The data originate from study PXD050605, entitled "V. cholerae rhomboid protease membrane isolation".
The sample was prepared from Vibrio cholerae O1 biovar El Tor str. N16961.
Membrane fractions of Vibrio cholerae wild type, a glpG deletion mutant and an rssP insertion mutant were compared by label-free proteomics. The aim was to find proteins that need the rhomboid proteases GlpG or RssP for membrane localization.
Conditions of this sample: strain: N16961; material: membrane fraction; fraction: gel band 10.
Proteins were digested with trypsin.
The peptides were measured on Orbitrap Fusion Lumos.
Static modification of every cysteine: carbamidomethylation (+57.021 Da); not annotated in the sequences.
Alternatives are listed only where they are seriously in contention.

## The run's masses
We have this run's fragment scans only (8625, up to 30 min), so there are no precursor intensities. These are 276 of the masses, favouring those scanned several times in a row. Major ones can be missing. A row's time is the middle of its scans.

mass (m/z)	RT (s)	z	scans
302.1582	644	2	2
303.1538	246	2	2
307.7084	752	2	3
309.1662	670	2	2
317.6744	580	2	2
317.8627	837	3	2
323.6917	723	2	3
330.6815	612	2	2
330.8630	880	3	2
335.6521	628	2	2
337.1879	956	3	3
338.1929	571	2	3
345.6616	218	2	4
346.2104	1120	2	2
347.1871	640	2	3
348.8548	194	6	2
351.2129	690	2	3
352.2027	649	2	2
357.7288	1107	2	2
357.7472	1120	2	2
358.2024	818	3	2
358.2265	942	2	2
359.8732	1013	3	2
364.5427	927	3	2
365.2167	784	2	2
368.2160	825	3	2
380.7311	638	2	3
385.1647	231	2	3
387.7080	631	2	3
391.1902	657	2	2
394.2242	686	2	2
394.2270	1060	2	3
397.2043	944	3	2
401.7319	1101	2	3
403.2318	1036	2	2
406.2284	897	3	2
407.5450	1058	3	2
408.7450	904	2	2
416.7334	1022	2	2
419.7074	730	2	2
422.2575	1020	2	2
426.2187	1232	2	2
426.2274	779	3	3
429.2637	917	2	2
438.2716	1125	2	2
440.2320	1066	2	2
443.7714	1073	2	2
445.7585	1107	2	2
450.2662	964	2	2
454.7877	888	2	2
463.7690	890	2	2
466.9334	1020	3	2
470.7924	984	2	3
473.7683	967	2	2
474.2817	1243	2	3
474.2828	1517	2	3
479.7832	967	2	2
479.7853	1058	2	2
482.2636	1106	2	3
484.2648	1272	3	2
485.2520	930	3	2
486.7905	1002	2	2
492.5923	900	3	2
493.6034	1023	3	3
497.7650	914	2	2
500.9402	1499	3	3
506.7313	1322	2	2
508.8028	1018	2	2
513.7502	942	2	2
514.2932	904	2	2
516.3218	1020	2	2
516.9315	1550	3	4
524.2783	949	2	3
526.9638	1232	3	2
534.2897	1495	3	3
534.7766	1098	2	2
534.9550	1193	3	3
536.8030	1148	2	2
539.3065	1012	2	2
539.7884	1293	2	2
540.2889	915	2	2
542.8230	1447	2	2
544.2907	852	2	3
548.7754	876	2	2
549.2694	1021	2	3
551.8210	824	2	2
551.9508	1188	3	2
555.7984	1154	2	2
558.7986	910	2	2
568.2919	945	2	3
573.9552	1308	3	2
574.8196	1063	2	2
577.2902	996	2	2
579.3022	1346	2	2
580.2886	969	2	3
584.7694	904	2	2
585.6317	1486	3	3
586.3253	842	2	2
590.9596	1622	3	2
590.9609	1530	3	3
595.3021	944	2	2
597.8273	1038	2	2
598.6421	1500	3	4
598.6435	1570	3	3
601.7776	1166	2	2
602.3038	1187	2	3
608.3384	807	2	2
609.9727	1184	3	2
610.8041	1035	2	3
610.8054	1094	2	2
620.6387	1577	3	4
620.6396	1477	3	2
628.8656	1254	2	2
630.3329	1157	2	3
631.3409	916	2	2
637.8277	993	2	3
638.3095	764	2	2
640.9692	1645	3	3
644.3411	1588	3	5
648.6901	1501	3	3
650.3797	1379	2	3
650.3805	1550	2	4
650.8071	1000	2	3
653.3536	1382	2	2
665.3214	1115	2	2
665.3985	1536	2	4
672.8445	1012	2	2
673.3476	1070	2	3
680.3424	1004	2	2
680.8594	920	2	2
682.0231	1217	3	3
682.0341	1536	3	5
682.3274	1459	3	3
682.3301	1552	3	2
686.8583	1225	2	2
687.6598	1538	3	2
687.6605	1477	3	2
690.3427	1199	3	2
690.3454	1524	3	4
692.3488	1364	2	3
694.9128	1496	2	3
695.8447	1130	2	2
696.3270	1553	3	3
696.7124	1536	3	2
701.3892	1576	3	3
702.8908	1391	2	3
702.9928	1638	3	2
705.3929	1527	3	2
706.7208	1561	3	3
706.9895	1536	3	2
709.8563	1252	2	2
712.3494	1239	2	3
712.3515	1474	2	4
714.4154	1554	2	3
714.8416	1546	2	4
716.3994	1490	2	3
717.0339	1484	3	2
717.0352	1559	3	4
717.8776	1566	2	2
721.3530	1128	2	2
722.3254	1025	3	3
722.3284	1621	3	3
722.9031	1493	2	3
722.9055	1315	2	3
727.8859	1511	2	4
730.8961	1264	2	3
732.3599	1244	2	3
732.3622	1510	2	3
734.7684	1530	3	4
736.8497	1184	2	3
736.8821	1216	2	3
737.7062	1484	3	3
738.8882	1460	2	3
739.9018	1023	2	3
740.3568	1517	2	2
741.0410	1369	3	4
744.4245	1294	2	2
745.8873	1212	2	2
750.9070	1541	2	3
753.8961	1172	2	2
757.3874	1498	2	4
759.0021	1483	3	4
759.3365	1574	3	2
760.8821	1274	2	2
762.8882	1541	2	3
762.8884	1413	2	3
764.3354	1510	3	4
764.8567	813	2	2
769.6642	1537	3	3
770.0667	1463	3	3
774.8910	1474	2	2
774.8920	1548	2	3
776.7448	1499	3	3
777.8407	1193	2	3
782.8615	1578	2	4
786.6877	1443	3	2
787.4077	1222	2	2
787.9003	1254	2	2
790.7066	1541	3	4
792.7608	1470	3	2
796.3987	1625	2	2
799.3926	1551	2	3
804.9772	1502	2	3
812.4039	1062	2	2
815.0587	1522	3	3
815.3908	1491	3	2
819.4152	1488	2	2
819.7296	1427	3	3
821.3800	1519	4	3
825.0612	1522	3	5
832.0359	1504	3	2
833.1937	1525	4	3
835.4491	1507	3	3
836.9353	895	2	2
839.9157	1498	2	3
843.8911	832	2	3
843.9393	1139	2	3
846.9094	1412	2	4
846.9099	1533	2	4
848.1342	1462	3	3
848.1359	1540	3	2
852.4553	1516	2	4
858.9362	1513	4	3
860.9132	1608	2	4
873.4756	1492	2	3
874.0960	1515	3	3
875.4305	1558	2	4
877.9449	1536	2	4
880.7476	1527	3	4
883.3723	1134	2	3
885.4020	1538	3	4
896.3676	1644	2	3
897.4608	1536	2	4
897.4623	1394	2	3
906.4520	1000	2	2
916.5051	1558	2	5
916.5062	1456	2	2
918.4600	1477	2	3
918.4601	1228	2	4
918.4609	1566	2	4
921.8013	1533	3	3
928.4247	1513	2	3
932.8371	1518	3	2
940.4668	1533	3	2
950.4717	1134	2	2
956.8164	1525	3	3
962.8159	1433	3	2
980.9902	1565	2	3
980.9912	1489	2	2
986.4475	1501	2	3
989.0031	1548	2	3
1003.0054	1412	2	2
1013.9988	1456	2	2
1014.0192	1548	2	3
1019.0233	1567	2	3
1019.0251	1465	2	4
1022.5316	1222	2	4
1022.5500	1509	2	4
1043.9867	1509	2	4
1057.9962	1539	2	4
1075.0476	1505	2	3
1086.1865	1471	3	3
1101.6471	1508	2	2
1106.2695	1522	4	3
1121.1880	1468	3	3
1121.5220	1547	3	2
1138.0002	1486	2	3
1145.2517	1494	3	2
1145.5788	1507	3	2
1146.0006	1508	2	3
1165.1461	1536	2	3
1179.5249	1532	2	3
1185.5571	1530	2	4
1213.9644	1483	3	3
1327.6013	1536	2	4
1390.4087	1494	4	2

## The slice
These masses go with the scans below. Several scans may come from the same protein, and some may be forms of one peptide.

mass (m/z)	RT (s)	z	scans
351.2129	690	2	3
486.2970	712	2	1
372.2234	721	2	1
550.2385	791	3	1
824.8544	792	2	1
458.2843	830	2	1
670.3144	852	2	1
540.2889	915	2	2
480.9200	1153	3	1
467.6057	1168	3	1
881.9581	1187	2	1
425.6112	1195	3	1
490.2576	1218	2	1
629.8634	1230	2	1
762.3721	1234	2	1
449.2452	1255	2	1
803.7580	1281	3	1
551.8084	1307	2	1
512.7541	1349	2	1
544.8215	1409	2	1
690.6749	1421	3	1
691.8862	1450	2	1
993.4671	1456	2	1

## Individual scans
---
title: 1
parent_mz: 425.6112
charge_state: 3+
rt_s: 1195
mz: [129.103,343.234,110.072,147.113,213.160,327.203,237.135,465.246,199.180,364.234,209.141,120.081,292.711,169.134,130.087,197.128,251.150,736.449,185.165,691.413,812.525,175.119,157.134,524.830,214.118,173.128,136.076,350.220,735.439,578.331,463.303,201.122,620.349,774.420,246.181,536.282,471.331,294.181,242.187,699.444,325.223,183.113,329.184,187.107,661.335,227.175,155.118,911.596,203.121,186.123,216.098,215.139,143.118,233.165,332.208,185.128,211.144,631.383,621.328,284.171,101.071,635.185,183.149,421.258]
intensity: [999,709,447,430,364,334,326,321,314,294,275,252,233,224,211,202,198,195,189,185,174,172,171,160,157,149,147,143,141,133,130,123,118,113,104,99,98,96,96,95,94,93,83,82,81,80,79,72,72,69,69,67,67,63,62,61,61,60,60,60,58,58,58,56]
What each peak is: 147.113 [y1]; 246.181 [y2]; 343.234 [y3]; 471.331 [y4]; 292.711 [y5++]; 699.444 [y6]; 350.220 [y6++]; 812.525 [y7]; 911.596 [y8]; 524.830 [y9++]; 227.175 [b2]; 364.234 [b3]; 463.303 [b4]; 691.413 [b6]; 129.103 [y1-H2O]; 130.087 [y1-NH3]; 325.223 [y3-H2O]; 199.180 [a2]; 465.246 [internal HVLD]; 110.072 [imm H]
Sequence: LLHVLDLKPVK, probability 0.99
From: Peptide ABC transporter, periplasmic peptide-binding protein (VC_0620, Q9KUA3)

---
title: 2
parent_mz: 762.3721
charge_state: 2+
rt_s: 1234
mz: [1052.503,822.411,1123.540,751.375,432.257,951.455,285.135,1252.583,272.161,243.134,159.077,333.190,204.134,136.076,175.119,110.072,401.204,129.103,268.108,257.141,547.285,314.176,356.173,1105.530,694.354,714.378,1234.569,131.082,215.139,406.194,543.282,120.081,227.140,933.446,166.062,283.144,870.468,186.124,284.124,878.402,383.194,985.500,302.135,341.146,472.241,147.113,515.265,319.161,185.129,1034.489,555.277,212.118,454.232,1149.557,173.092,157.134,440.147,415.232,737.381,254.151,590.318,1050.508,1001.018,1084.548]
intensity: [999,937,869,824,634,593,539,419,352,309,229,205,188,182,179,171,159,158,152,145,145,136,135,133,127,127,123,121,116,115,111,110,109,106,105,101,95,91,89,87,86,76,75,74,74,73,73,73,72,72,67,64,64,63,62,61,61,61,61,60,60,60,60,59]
What each peak is: 175.119 [y1]; 333.190 [y3]; 432.257 [y4]; 547.285 [y5]; 694.354 [y6]; 751.375 [y7]; 822.411 [y8]; 951.455 [y9]; 1052.503 [y10]; 1123.540 [y11]; 1252.583 [y12]; 159.077 [b2]; 272.161 [b3]; 401.204 [b4]; 472.241 [b5]; 415.232 [y4-NH3]; 933.446 [y9-H2O]; 1034.489 [y10-H2O]; 1105.530 [y11-H2O]; 1234.569 [y12-H2O]; 254.151 [b3-H2O]; 383.194 [b4-H2O]; 454.232 [b5-H2O]; 555.277 [b6-H2O]; 131.082 [a2]; 157.134 [internal AL-CO]; 173.092 [internal AT]; 185.129 [internal AL]; 215.139 [internal LE-CO]; 243.134 [internal LE]; 284.124 [internal EAT-H2O]; 302.135 [internal EAT]; 120.081 [imm F]
Sequence: SALEATEAGFDVGTR, probability 0.99
From: Outer membrane protein TolC (tolC, Q9K2Y1)

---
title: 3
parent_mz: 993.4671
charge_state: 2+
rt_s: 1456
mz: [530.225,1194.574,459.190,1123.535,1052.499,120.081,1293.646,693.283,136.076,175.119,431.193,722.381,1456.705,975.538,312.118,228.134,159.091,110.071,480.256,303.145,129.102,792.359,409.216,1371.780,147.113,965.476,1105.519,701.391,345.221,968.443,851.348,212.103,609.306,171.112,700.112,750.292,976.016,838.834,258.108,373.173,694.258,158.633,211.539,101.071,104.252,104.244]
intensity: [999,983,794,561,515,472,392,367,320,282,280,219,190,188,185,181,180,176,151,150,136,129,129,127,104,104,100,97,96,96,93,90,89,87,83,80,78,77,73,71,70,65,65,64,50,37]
What each peak is: 175.119 [y1]; 409.216 [y3]; 480.256 [y4]; 609.306 [y5]; 722.381 [y6]; 965.476 [y8]; 1052.499 [y9]; 1123.535 [y10]; 1194.574 [y11]; 1293.646 [y12]; 1456.705 [y13]; 312.118 [b3]; 459.190 [b4]; 530.225 [b5]; 693.283 [b6]; 792.359 [b7]; 1105.519 [y10-H2O]; 431.193 [a4]; 171.112 [internal VA]; 101.071 [imm Q]; 120.081 [imm F]; 136.076 [imm Y]
Sequence: (-17.03)-QAEFAYVAASQDLEAAYR, probability 0.99
From: Outer membrane protein TolC (tolC, Q9K2Y1)

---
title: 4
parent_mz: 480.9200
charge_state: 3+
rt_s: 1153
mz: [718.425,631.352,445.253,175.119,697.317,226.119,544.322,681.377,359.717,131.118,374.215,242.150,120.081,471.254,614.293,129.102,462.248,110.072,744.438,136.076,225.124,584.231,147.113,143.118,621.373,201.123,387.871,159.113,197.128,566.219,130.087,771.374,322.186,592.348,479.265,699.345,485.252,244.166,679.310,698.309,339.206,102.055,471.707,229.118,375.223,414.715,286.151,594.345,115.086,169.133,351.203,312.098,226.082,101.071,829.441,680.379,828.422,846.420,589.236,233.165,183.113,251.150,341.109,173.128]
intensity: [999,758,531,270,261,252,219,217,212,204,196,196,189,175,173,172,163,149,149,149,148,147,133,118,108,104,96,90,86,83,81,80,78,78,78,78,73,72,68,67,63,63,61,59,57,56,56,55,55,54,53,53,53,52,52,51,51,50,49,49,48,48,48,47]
What each peak is: 175.119 [y1]; 374.215 [y3]; 445.253 [y4]; 544.322 [y5]; 631.352 [y6]; 744.438 [y7]; 584.231 [b5]; 697.317 [b6]; 286.151 [y2-NH3]; 226.082 [b2-H2O]; 341.109 [b3-H2O]; 566.219 [b5-H2O]; 679.310 [b6-H2O]; 102.055 [a1]; 242.150 [internal VAA]; 339.206 [internal PQL]; 101.071 [imm Q]
Sequence: ENDPQLLSVAAQR, probability 0.99
From: Outer membrane protein TolC (tolC, Q9K2Y1)

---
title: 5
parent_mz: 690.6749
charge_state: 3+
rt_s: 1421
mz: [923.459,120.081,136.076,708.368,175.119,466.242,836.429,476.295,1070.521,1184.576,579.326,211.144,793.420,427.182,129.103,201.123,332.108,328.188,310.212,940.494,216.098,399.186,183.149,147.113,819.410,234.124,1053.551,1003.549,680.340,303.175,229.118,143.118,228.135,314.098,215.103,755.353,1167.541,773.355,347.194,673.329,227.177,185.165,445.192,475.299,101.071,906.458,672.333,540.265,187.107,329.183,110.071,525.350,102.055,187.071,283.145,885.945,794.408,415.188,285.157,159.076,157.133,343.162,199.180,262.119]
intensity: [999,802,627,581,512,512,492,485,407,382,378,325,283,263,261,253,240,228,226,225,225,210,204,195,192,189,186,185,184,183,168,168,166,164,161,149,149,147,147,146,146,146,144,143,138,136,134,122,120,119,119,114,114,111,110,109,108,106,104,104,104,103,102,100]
What each peak is: 175.119 [y1]; 303.175 [y2]; 466.242 [y3]; 579.326 [y4]; 708.368 [y5]; 836.429 [y6]; 923.459 [y7]; 1070.521 [y8]; 1184.576 [y9]; 332.108 [b3]; 445.192 [b4]; 773.355 [b8]; 819.410 [y6-NH3]; 1167.541 [y9-NH3]; 314.098 [b3-H2O]; 427.182 [b4-H2O]; 540.265 [b5-H2O]; 755.353 [b8-H2O]; 102.055 [a1]; 159.076 [internal SA]; 199.180 [internal LL-CO]; 201.123 [internal LS]; 216.098 [internal SQ]; 227.177 [internal LL]; 228.135 [internal IN]; 229.118 [internal DL]; 234.124 [internal NF-CO]; 262.119 [internal NF]; 285.157 [internal GIN]; 329.183 [internal LSAG]; 101.071 [imm Q]; 120.081 [imm F]; 136.076 [imm Y]
Sequence: ESDLLSAGINFSQELYQR, probability 0.99
From: Outer membrane protein TolC (tolC, Q9K2Y1)

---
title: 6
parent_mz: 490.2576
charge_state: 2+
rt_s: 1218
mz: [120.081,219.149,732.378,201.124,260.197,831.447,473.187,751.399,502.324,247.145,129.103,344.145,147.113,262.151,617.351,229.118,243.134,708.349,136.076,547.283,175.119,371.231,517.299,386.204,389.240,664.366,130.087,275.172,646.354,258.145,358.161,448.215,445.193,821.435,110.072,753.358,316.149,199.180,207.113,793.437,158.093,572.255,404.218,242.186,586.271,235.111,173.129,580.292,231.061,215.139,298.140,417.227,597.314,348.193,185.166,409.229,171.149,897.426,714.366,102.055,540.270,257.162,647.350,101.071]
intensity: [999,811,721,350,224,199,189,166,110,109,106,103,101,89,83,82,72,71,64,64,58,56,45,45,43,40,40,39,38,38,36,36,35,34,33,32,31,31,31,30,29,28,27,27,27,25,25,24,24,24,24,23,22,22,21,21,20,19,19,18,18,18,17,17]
What each peak is: 147.113 [y1]; 275.172 [y2]; 404.218 [y3]; 517.299 [y4]; 664.366 [y5]; 751.399 [y6]; 229.118 [b2]; 316.149 [b3]; 129.103 [y1-H2O]; 130.087 [y1-NH3]; 257.162 [y2-H2O]; 258.145 [y2-NH3]; 386.204 [y3-H2O]; 646.354 [y5-H2O]; 298.140 [b3-H2O]; 201.124 [a2]; 348.193 [internal LSF]; 101.071 [imm Q]; 102.055 [imm E]; 120.081 [imm F]
Sequence: DLSFIEQK, probability 0.99
From: Alanyl-tRNA synthetase-related protein (VC_0764, Q9KTW6)
Another precursor seems to contribute: FVDDLELK, charge 2, m/z 489.76; its peaks: 247.145 [b2]; 260.197 [y2]; 389.240 [y3]; 502.324 [y4]; 617.351 [y5]; 732.378 [y6]; 831.447 [y7]

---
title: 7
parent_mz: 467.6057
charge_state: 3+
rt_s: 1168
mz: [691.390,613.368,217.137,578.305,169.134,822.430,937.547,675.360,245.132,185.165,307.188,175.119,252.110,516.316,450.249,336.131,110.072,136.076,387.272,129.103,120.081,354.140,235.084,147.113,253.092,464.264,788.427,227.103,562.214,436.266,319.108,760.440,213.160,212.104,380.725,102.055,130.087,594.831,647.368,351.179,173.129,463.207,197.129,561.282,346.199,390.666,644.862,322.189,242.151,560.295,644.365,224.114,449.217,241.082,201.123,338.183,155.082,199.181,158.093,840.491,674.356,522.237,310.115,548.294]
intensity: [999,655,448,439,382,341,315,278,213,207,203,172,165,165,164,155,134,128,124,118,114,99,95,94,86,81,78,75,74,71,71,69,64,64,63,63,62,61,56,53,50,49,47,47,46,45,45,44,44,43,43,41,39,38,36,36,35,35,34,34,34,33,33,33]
What each peak is: 175.119 [y1]; 387.272 [y3]; 516.316 [y4]; 613.368 [y5]; 307.188 [y5++]; 840.491 [y7]; 937.547 [y8]; 594.831 [y10++]; 644.365 [y11++]; 213.160 [b2]; 464.264 [b4]; 675.360 [b6]; 338.183 [b6++]; 158.093 [y1-NH3]; 185.165 [a2]; 436.266 [a4]; 647.368 [a6]; 351.179 [internal VNH]; 463.207 [internal NHPN]; 102.055 [imm E]; 110.072 [imm H]; 644.862 [y11++ iso1]
Sequence: LVNHPNIPELVR, probability 0.99
From: HTH-type transcriptional regulator MalT (malT, Q9KNF3)
Another precursor seems to contribute: LMIQQFR, charge 2, m/z 468.26; its peaks: 245.132 [b2]; 322.189 [y2]; 450.249 [y3]; 578.305 [y4]; 691.390 [y5]; 822.430 [y6]

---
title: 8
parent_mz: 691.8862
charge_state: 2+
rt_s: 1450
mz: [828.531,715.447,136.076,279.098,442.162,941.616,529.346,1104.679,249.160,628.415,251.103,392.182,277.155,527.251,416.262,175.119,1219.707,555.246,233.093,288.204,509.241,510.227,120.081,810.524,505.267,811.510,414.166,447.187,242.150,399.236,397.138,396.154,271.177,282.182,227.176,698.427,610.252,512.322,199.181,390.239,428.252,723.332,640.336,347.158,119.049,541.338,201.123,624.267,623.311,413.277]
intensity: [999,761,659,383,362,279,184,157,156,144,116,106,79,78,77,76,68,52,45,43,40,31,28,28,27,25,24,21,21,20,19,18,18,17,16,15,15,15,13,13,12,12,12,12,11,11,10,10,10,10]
What each peak is: 175.119 [y1]; 288.204 [y2]; 416.262 [y3]; 529.346 [y4]; 628.415 [y5]; 715.447 [y6]; 828.531 [y7]; 941.616 [y8]; 1104.679 [y9]; 1219.707 [y10]; 279.098 [b2]; 442.162 [b3]; 555.246 [b4]; 271.177 [y2-NH3]; 399.236 [y3-NH3]; 512.322 [y4-NH3]; 698.427 [y6-NH3]; 810.524 [y7-H2O]; 811.510 [y7-NH3]; 251.103 [a2]; 414.166 [a3]; 527.251 [a4]; 199.181 [internal IL-CO]; 201.123 [internal LS]; 227.176 [internal IL]; 242.150 [internal LQ]; 249.160 [internal YI-CO]; 277.155 [internal YI]; 390.239 [internal YIL]; 392.182 [internal DYI]; 413.277 [internal ILSV]; 428.252 [internal SVLQ]; 505.267 [internal DYIL]; 136.076 [imm Y]
Sequence: YDYILSVLQLR, probability 0.99
From: Outer membrane protein TolC (tolC, Q9K2Y1)

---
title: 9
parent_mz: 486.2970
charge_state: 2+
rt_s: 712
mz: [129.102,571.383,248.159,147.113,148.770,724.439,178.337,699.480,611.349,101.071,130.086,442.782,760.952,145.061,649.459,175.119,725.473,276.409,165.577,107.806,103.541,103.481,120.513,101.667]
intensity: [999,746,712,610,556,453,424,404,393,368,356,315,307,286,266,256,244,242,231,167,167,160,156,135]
What each peak is: no ion series assigned
Sequence: no confident match

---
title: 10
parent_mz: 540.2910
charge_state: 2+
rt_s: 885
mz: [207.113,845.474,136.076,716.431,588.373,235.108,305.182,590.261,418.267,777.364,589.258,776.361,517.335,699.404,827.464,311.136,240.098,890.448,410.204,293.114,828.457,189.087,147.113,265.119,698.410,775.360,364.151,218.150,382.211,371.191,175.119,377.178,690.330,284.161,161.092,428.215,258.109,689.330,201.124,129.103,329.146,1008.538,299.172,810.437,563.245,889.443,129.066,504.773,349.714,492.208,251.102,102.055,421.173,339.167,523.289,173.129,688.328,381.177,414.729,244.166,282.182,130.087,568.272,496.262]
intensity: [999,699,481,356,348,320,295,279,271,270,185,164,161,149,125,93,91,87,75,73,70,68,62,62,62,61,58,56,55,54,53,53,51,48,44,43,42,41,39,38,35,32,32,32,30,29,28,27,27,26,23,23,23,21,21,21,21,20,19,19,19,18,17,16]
What each peak is: 147.113 [y1]; 218.150 [y2]; 305.182 [y3]; 418.267 [y4]; 517.335 [y5]; 588.373 [y6]; 716.431 [y7]; 845.474 [y8]; 1008.538 [y9]; 504.773 [y9++]; 235.108 [b2]; 364.151 [b3]; 492.208 [b4]; 563.245 [b5]; 129.103 [y1-H2O]; 130.087 [y1-NH3]; 201.124 [y2-NH3]; 699.404 [y7-NH3]; 349.714 [y7-H2O++]; 827.464 [y8-H2O]; 414.729 [y8-NH3++]; 496.262 [y9-NH3++]; 207.113 [a2]; 240.098 [internal EQ-H2O]; 258.109 [internal EQ]; 265.119 [internal YE-CO]; 293.114 [internal YE]; 299.172 [internal QAV]; 311.136 [internal EQA-H2O]; 329.146 [internal EQA]; 421.173 [internal YEQ]; 428.215 [internal EQAV]; 102.055 [imm E]; 136.076 [imm Y]
Sequence: AYEQAVISAK, probability 0.99
From: Outer membrane protein TolC (tolC, Q9K2Y1)
Another precursor seems to contribute: TSISVPDSDR, charge 2, m/z 538.76; its peaks: 175.119 [y1]; 189.087 [b2]; 377.178 [y3]; 589.258 [y5]; 688.328 [y6]; 775.360 [y7]

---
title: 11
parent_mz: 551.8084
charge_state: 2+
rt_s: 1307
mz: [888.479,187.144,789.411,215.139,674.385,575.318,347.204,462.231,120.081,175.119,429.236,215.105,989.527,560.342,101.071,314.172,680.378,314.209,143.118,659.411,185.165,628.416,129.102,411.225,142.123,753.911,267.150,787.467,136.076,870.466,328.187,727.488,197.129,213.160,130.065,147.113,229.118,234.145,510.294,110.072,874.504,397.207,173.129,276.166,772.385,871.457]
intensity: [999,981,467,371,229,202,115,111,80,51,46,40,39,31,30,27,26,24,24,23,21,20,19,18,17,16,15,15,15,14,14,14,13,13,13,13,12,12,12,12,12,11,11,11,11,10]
What each peak is: 175.119 [y1]; 276.166 [y2]; 347.204 [y3]; 462.231 [y4]; 575.318 [y5]; 674.385 [y6]; 789.411 [y7]; 888.479 [y8]; 215.139 [b2]; 314.209 [b3]; 429.236 [b4]; 772.385 [y7-NH3]; 870.466 [y8-H2O]; 871.457 [y8-NH3]; 197.129 [b2-H2O]; 411.225 [b4-H2O]; 510.294 [b5-H2O]; 187.144 [a2]; 185.165 [internal IV-CO]; 213.160 [internal IV]; 215.105 [internal VD]; 229.118 [internal LD]; 314.172 [internal VDV]; 328.187 [internal IVD]
Sequence: TIVDVLDATR, probability 0.99
From: Outer membrane protein TolC (tolC, Q9K2Y1)

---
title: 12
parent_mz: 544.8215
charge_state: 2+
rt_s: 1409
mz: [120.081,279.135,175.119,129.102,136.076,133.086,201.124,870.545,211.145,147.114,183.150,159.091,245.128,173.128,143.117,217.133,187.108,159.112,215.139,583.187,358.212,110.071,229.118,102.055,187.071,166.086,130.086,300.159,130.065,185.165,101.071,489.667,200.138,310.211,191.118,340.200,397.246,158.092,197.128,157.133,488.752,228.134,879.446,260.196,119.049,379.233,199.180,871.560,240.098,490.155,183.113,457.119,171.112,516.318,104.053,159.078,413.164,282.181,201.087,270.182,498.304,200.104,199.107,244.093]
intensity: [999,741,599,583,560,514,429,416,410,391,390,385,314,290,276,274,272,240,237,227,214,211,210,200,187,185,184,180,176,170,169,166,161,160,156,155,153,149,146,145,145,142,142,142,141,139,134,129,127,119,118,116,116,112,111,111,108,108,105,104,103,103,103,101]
What each peak is: no ion series assigned
Sequence: unknown

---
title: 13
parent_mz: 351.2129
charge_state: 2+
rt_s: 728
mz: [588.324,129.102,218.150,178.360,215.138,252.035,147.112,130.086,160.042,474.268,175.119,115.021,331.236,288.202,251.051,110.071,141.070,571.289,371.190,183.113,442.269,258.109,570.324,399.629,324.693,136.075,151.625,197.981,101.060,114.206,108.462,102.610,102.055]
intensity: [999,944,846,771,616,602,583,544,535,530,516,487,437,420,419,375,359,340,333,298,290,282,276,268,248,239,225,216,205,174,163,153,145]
What each peak is: no ion series assigned
Sequence: unidentified

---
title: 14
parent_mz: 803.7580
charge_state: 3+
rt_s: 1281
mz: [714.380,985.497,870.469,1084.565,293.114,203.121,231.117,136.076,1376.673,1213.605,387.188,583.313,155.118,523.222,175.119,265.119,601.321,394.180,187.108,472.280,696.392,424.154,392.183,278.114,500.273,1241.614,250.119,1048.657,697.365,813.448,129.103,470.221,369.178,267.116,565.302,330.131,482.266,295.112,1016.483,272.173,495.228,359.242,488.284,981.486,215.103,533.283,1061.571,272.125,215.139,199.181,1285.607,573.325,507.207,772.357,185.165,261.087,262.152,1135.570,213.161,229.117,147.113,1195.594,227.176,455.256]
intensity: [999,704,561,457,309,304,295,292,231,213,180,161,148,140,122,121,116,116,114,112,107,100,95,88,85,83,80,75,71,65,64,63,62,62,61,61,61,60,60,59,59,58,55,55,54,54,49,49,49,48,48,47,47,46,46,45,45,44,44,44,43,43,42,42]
What each peak is: 175.119 [y1]; 482.266 [y9++]; 1135.570 [y11]; 1061.571 [b11]; 129.103 [a2]
Sequence: VGTTGAIQPHVNVGDMIVTTGSVR, probability 0.60
From: Uridine phosphorylase (VC_1034, Q9KT71), if the peptide is right
Another precursor seems to contribute: VMYEVDGVPEELAR, charge 2, m/z 803.89; its peaks: 231.117 [b2]; 359.242 [y3]; 394.180 [b3]; 488.284 [y4]; 523.222 [b4]; 714.380 [y6]; 813.448 [y7]; 870.469 [y8]; 985.497 [y9]; 1084.565 [y10]; 1213.605 [y11]; 1376.673 [y12]

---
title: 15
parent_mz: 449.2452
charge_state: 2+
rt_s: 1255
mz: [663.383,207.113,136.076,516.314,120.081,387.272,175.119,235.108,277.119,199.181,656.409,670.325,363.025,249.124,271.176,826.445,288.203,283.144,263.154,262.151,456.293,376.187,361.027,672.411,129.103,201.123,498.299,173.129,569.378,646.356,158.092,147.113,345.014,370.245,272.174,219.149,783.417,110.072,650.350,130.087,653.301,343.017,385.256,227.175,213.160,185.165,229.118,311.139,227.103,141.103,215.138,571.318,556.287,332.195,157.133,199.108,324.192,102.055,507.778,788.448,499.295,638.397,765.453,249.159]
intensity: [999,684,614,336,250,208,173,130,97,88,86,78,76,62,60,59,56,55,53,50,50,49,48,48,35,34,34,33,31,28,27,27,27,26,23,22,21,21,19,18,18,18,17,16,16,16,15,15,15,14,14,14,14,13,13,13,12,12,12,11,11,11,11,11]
What each peak is: 175.119 [y1]; 288.203 [y2]; 387.272 [y3]; 516.314 [y4]; 663.383 [y5]; 332.195 [y5++]; 826.445 [y6]; 235.108 [b2]; 158.092 [y1-NH3]; 271.176 [y2-NH3]; 370.245 [y3-NH3]; 498.299 [y4-H2O]; 646.356 [y5-NH3]; 207.113 [a2]; 185.165 [internal VL-CO]; 201.123 [internal EV-CO]; 213.160 [internal VL]; 229.118 [internal EV]; 249.124 [internal FE-CO]; 277.119 [internal FE]; 283.144 [internal YF-CO]; 311.139 [internal YF]; 376.187 [internal FEV]; 102.055 [imm E]; 120.081 [imm F]; 136.076 [imm Y]
Sequence: AYFEVLR, probability 0.99
From: Outer membrane protein TolC (tolC, Q9K2Y1)

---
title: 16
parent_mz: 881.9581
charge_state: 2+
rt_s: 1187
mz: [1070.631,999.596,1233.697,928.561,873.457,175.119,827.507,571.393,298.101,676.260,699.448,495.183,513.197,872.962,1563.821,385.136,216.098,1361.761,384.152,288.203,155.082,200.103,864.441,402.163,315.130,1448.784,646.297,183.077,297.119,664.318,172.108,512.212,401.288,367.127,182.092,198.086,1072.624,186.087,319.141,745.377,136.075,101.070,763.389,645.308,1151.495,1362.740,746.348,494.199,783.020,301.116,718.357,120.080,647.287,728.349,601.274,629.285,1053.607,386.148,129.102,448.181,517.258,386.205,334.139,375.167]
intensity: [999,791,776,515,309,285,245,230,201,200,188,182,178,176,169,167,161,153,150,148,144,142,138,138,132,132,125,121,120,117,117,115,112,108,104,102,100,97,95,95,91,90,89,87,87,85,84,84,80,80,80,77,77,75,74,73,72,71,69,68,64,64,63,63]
What each peak is: 175.119 [y1]; 288.203 [y2]; 401.288 [y3]; 571.393 [y5]; 699.448 [y6]; 827.507 [y7]; 928.561 [y8]; 999.596 [y9]; 1070.631 [y10]; 1233.697 [y11]; 1361.761 [y12]; 1448.784 [y13]; 1563.821 [y14]; 200.103 [b2]; 315.130 [b3]; 402.163 [b4]; 1053.607 [y10-NH3]; 182.092 [b2-H2O]; 183.077 [b2-NH3]; 297.119 [b3-H2O]; 298.101 [b3-NH3]; 384.152 [b4-H2O]; 385.136 [b4-NH3]; 512.212 [b5-H2O]; 513.197 [b5-NH3]; 676.260 [b6-NH3]; 101.070 [a1]; 172.108 [a2]; 872.962 [p-H2O++]; 186.087 [internal QG]; 198.086 [internal SQ-H2O]; 216.098 [internal SQ]; 136.075 [imm Y]; 873.457 [p-H2O++ iso1]
Sequence: QADSQYAATQQGLILR, probability 0.99
From: Outer membrane protein TolC (tolC, Q9K2Y1)

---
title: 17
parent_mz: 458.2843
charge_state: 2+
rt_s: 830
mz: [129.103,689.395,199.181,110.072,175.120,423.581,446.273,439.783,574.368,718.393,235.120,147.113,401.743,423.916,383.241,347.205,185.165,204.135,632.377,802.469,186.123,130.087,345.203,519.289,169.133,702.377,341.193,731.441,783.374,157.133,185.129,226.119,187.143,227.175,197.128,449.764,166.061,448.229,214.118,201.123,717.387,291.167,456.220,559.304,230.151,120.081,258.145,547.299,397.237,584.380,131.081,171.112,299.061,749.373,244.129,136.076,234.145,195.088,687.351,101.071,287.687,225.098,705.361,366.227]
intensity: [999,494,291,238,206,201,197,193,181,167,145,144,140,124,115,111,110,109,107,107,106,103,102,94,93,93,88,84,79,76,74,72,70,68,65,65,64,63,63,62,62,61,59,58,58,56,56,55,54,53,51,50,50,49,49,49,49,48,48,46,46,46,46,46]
What each peak is: 175.120 [y1]; 519.289 [y4]; 632.377 [y5]; 731.441 [y6]; 366.227 [y6++]; 401.743 [y7++]; 185.129 [b2]; 157.133 [a2]
Sequence: LAVLDTKR, probability 0.90
From: Outer membrane protein TolC (tolC, Q9K2Y1)

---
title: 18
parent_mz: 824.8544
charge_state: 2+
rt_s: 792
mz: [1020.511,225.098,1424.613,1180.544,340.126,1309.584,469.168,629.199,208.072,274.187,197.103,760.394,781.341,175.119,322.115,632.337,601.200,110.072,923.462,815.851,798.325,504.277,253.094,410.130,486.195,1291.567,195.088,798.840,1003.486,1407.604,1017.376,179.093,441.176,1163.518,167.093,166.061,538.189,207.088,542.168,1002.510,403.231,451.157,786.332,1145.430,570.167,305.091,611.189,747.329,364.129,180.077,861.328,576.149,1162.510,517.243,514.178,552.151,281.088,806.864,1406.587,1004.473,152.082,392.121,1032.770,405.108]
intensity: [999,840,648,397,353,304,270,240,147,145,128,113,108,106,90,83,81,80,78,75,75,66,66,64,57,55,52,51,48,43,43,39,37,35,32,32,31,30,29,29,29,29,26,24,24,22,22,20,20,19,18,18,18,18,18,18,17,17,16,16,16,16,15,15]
What each peak is: 175.119 [y1]; 274.187 [y2]; 403.231 [y3]; 504.277 [y4]; 632.337 [y5]; 760.394 [y6]; 923.462 [y7]; 1020.511 [y8]; 1180.544 [y9]; 1309.584 [y10]; 1424.613 [y11]; 781.341 [y12++]; 225.098 [b2]; 340.126 [b3]; 469.168 [b4]; 629.199 [b5]; 1017.376 [b8]; 1145.430 [b9]; 1002.510 [y8-H2O]; 1003.486 [y8-NH3]; 1163.518 [y9-NH3]; 1291.567 [y10-H2O]; 207.088 [b2-H2O]; 322.115 [b3-H2O]; 451.157 [b4-H2O]; 611.189 [b5-H2O]; 197.103 [a2]; 441.176 [a4]; 601.200 [a5]; 815.851 [p-H2O++]; 253.094 [internal HD]; 405.108 [internal DEC]; 517.243 [internal PYQQ]; 542.168 [internal HDEC]; 747.329 [internal PYQQTE]; 110.072 [imm H]
Sequence: SHDECPYQQTEVR, probability 0.99
From: Ribosome modulation factor (rmf, Q9KRZ9)

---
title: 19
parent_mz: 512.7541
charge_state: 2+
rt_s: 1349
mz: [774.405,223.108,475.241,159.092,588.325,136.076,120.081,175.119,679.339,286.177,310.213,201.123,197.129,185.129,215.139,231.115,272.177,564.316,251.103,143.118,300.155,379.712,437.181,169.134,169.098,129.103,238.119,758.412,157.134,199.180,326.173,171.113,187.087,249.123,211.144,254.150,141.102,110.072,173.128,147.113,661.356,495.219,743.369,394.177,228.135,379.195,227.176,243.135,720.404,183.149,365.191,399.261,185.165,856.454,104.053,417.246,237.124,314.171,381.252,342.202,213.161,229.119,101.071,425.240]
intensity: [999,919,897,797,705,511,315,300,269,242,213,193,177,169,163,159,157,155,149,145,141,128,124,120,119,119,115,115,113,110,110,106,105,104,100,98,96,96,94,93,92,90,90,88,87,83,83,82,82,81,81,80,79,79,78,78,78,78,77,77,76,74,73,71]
What each peak is: 175.119 [y1]; 475.241 [y4]; 588.325 [y5]; 774.405 [y6]; 251.103 [b2]; 437.181 [b3]; 379.195 [y6-NH3++]; 223.108 [a2]; 143.118 [internal LG-CO]; 171.113 [internal LG]; 228.135 [internal LGG]; 136.076 [imm Y]; 159.092 [imm W]
Sequence: SYWLGGWR, probability 0.95
From: Ribosome modulation factor (rmf, Q9KRZ9)

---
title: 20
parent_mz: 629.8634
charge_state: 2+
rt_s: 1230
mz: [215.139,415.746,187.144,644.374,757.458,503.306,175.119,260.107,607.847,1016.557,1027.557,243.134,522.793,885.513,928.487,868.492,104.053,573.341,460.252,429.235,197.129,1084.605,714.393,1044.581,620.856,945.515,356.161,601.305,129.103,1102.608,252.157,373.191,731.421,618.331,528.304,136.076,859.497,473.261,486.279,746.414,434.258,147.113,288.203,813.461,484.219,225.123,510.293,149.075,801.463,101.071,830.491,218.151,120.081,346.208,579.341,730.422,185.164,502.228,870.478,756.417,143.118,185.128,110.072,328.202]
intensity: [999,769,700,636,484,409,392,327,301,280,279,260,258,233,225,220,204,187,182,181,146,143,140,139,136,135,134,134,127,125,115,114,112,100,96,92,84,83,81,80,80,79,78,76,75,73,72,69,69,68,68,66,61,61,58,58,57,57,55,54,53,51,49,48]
Against scan 11, this peptide measures about 156.11 Da heavier. Recurring here: scan 11's b2, b4 and y1. Moved by the same mass: scan 11's y3 to 503.306 (y4 here), y4 to 618.331 (y5 here), y5 to 731.421 (y6 here), y6 to 830.491 (y7 here), y7 to 945.515 (y8 here).
What each peak is: 175.119 [y1]; 503.306 [y4]; 618.331 [y5]; 731.421 [y6]; 830.491 [y7]; 415.746 [y7++]; 945.515 [y8]; 473.261 [y8++]; 1044.581 [y9]; 522.793 [y9++]; 579.341 [y10++]; 215.139 [b2]; 429.235 [b4]; 528.304 [b5]; 756.417 [b7]; 1084.605 [b10]; 486.279 [y4-NH3]; 601.305 [y5-NH3]; 714.393 [y6-NH3]; 813.461 [y7-NH3]; 1027.557 [y9-NH3]; 197.129 [b2-H2O]; 510.293 [b5-H2O]; 187.144 [a2]; 620.856 [p-H2O++]
Sequence: TIVDVLDATRR, probability 0.90
From: Outer membrane protein TolC (tolC, Q9K2Y1)

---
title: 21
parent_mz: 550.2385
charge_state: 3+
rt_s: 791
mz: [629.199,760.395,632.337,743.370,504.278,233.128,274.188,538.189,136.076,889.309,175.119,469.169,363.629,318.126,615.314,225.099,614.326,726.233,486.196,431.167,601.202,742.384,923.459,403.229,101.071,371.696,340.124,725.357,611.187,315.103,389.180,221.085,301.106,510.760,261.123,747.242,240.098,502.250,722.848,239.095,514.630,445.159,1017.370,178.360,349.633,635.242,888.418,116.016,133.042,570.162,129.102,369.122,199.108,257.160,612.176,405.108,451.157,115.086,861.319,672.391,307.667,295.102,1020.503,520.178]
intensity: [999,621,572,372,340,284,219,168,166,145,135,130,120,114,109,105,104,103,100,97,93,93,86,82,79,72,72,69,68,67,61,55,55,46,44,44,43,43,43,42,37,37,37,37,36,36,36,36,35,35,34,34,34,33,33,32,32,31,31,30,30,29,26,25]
Same neutral mass as scan 18, in a different charge state and at about the same time. Recurring here: scan 18's y1, y2, y3, y4, y5, y6, y7 and y8.
What each peak is: 175.119 [y1]; 274.188 [y2]; 403.229 [y3]; 504.278 [y4]; 632.337 [y5]; 760.395 [y6]; 923.459 [y7]; 1020.503 [y8]; 510.760 [y8++]; 225.099 [b2]; 340.124 [b3]; 469.169 [b4]; 629.199 [b5]; 315.103 [b5++]; 363.629 [b6++]; 889.309 [b7]; 445.159 [b7++]; 1017.370 [b8]; 257.160 [y2-NH3]; 614.326 [y5-H2O]; 615.314 [y5-NH3]; 307.667 [y5-H2O++]; 742.384 [y6-H2O]; 743.370 [y6-NH3]; 371.696 [y6-H2O++]; 502.250 [y8-NH3++]; 451.157 [b4-H2O]; 611.187 [b5-H2O]; 601.202 [a5]; 861.319 [a7]; 233.128 [internal PY-CO]; 261.123 [internal PY]; 389.180 [internal PYQ]; 405.108 [internal DEC]; 101.071 [imm Q]; 133.042 [imm C(cam)]; 136.076 [imm Y]
Sequence: SHDECPYQQTEVR, probability 0.99
From: Ribosome modulation factor (rmf, Q9KRZ9)

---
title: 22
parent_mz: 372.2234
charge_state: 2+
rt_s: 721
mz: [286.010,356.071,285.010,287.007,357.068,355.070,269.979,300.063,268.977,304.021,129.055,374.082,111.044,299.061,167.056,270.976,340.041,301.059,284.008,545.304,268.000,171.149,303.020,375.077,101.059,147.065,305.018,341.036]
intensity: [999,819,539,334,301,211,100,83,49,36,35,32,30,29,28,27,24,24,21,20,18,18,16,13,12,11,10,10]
What each peak is: 545.304 [y5]; 171.149 [a2]
Sequence: VVVEAAR, probability 0.60
From: Uridine phosphorylase (VC_1034, Q9KT71), if the peptide is right

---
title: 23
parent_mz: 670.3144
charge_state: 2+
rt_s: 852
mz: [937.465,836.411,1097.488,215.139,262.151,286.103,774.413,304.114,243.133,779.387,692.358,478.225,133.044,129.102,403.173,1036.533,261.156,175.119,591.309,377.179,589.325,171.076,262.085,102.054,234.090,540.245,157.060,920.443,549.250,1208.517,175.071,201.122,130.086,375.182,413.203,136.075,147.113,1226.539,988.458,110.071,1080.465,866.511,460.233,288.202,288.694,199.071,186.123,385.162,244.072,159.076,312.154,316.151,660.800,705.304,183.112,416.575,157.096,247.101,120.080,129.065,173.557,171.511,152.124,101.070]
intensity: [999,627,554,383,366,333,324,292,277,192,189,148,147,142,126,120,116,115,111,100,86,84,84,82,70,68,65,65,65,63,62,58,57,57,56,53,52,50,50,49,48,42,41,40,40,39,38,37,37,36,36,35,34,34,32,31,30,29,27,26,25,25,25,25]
What each peak is: 175.119 [y1]; 262.151 [y2]; 377.179 [y3]; 478.225 [y4]; 591.309 [y5]; 692.358 [y6]; 779.387 [y7]; 836.411 [y8]; 937.465 [y9]; 1097.488 [y10]; 549.250 [y10++]; 1226.539 [y11]; 243.133 [b2]; 920.443 [y9-NH3]; 460.233 [y9-H2O++]; 1080.465 [y10-NH3]; 540.245 [y10-H2O++]; 1208.517 [y11-H2O]; 215.139 [a2]; 159.076 [internal TG]; 234.090 [internal CT-CO]; 262.085 [internal CT]; 286.103 [internal TDS-H2O]; 304.114 [internal TDS]; 102.054 [imm E]; 133.044 [imm C(cam)]
Sequence: LECTGSTLTDSR, probability 0.99
From: Alanyl-tRNA synthetase-related protein (VC_0764, Q9KTW6)

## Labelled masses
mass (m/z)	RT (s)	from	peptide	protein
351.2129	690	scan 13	not assigned	-
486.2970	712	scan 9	not assigned	-
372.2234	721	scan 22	VVVEAAR (uncertain)	Uridine phosphorylase (Q9KT71), if the peptide is right
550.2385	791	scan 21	SHDECPYQQTEVR	rmf
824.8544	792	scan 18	SHDECPYQQTEVR	rmf
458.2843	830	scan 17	LAVLDTKR	tolC
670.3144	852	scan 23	LECTGSTLTDSR	Alanyl-tRNA synthetase-related protein (Q9KTW6)
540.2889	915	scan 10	AYEQAVISAK	tolC
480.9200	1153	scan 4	ENDPQLLSVAAQR	tolC
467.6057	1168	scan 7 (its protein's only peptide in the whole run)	LVNHPNIPELVR	malT (rests on one peptide)
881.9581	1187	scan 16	QADSQYAATQQGLILR	tolC
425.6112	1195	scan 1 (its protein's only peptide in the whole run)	LLHVLDLKPVK	Peptide ABC transporter, periplasmic peptide-binding protein (Q9KUA3) (rests on one peptide)
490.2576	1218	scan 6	DLSFIEQK	Alanyl-tRNA synthetase-related protein (Q9KTW6)
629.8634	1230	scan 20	TIVDVLDATRR	tolC
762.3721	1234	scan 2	SALEATEAGFDVGTR	tolC
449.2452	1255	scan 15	AYFEVLR	tolC
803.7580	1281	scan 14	VGTTGAIQPHVNVGDMIVTTGSVR (uncertain)	Uridine phosphorylase (Q9KT71), if the peptide is right
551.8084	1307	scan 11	TIVDVLDATR	tolC
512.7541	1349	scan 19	SYWLGGWR	rmf
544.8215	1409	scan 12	not assigned	-
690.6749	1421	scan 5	ESDLLSAGINFSQELYQR	tolC
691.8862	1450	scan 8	YDYILSVLQLR	tolC
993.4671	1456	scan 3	(-17.03)-QAEFAYVAASQDLEAAYR	tolC

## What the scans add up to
- Scans 2, 3, 4, 5, 8, 10, 11, 15, 16, 17 and 20: 11 peptides of Outer membrane protein TolC (tolC, Q9K2Y1). These scans cover residues 34-46, 81-98, 113-128, 132-138, 213-220, 318-335, 357-392 and 405-415 of its 438 residues.
- Scans 6 and 23: 2 peptides of Alanyl-tRNA synthetase-related protein (VC_0764, Q9KTW6). These scans cover residues 216-223 and 240-251 of its 305 residues.
- Scans 18, 19 and 21: 2 peptides of Ribosome modulation factor (rmf, Q9KRZ9). These scans cover residues 25-45 of its 57 residues.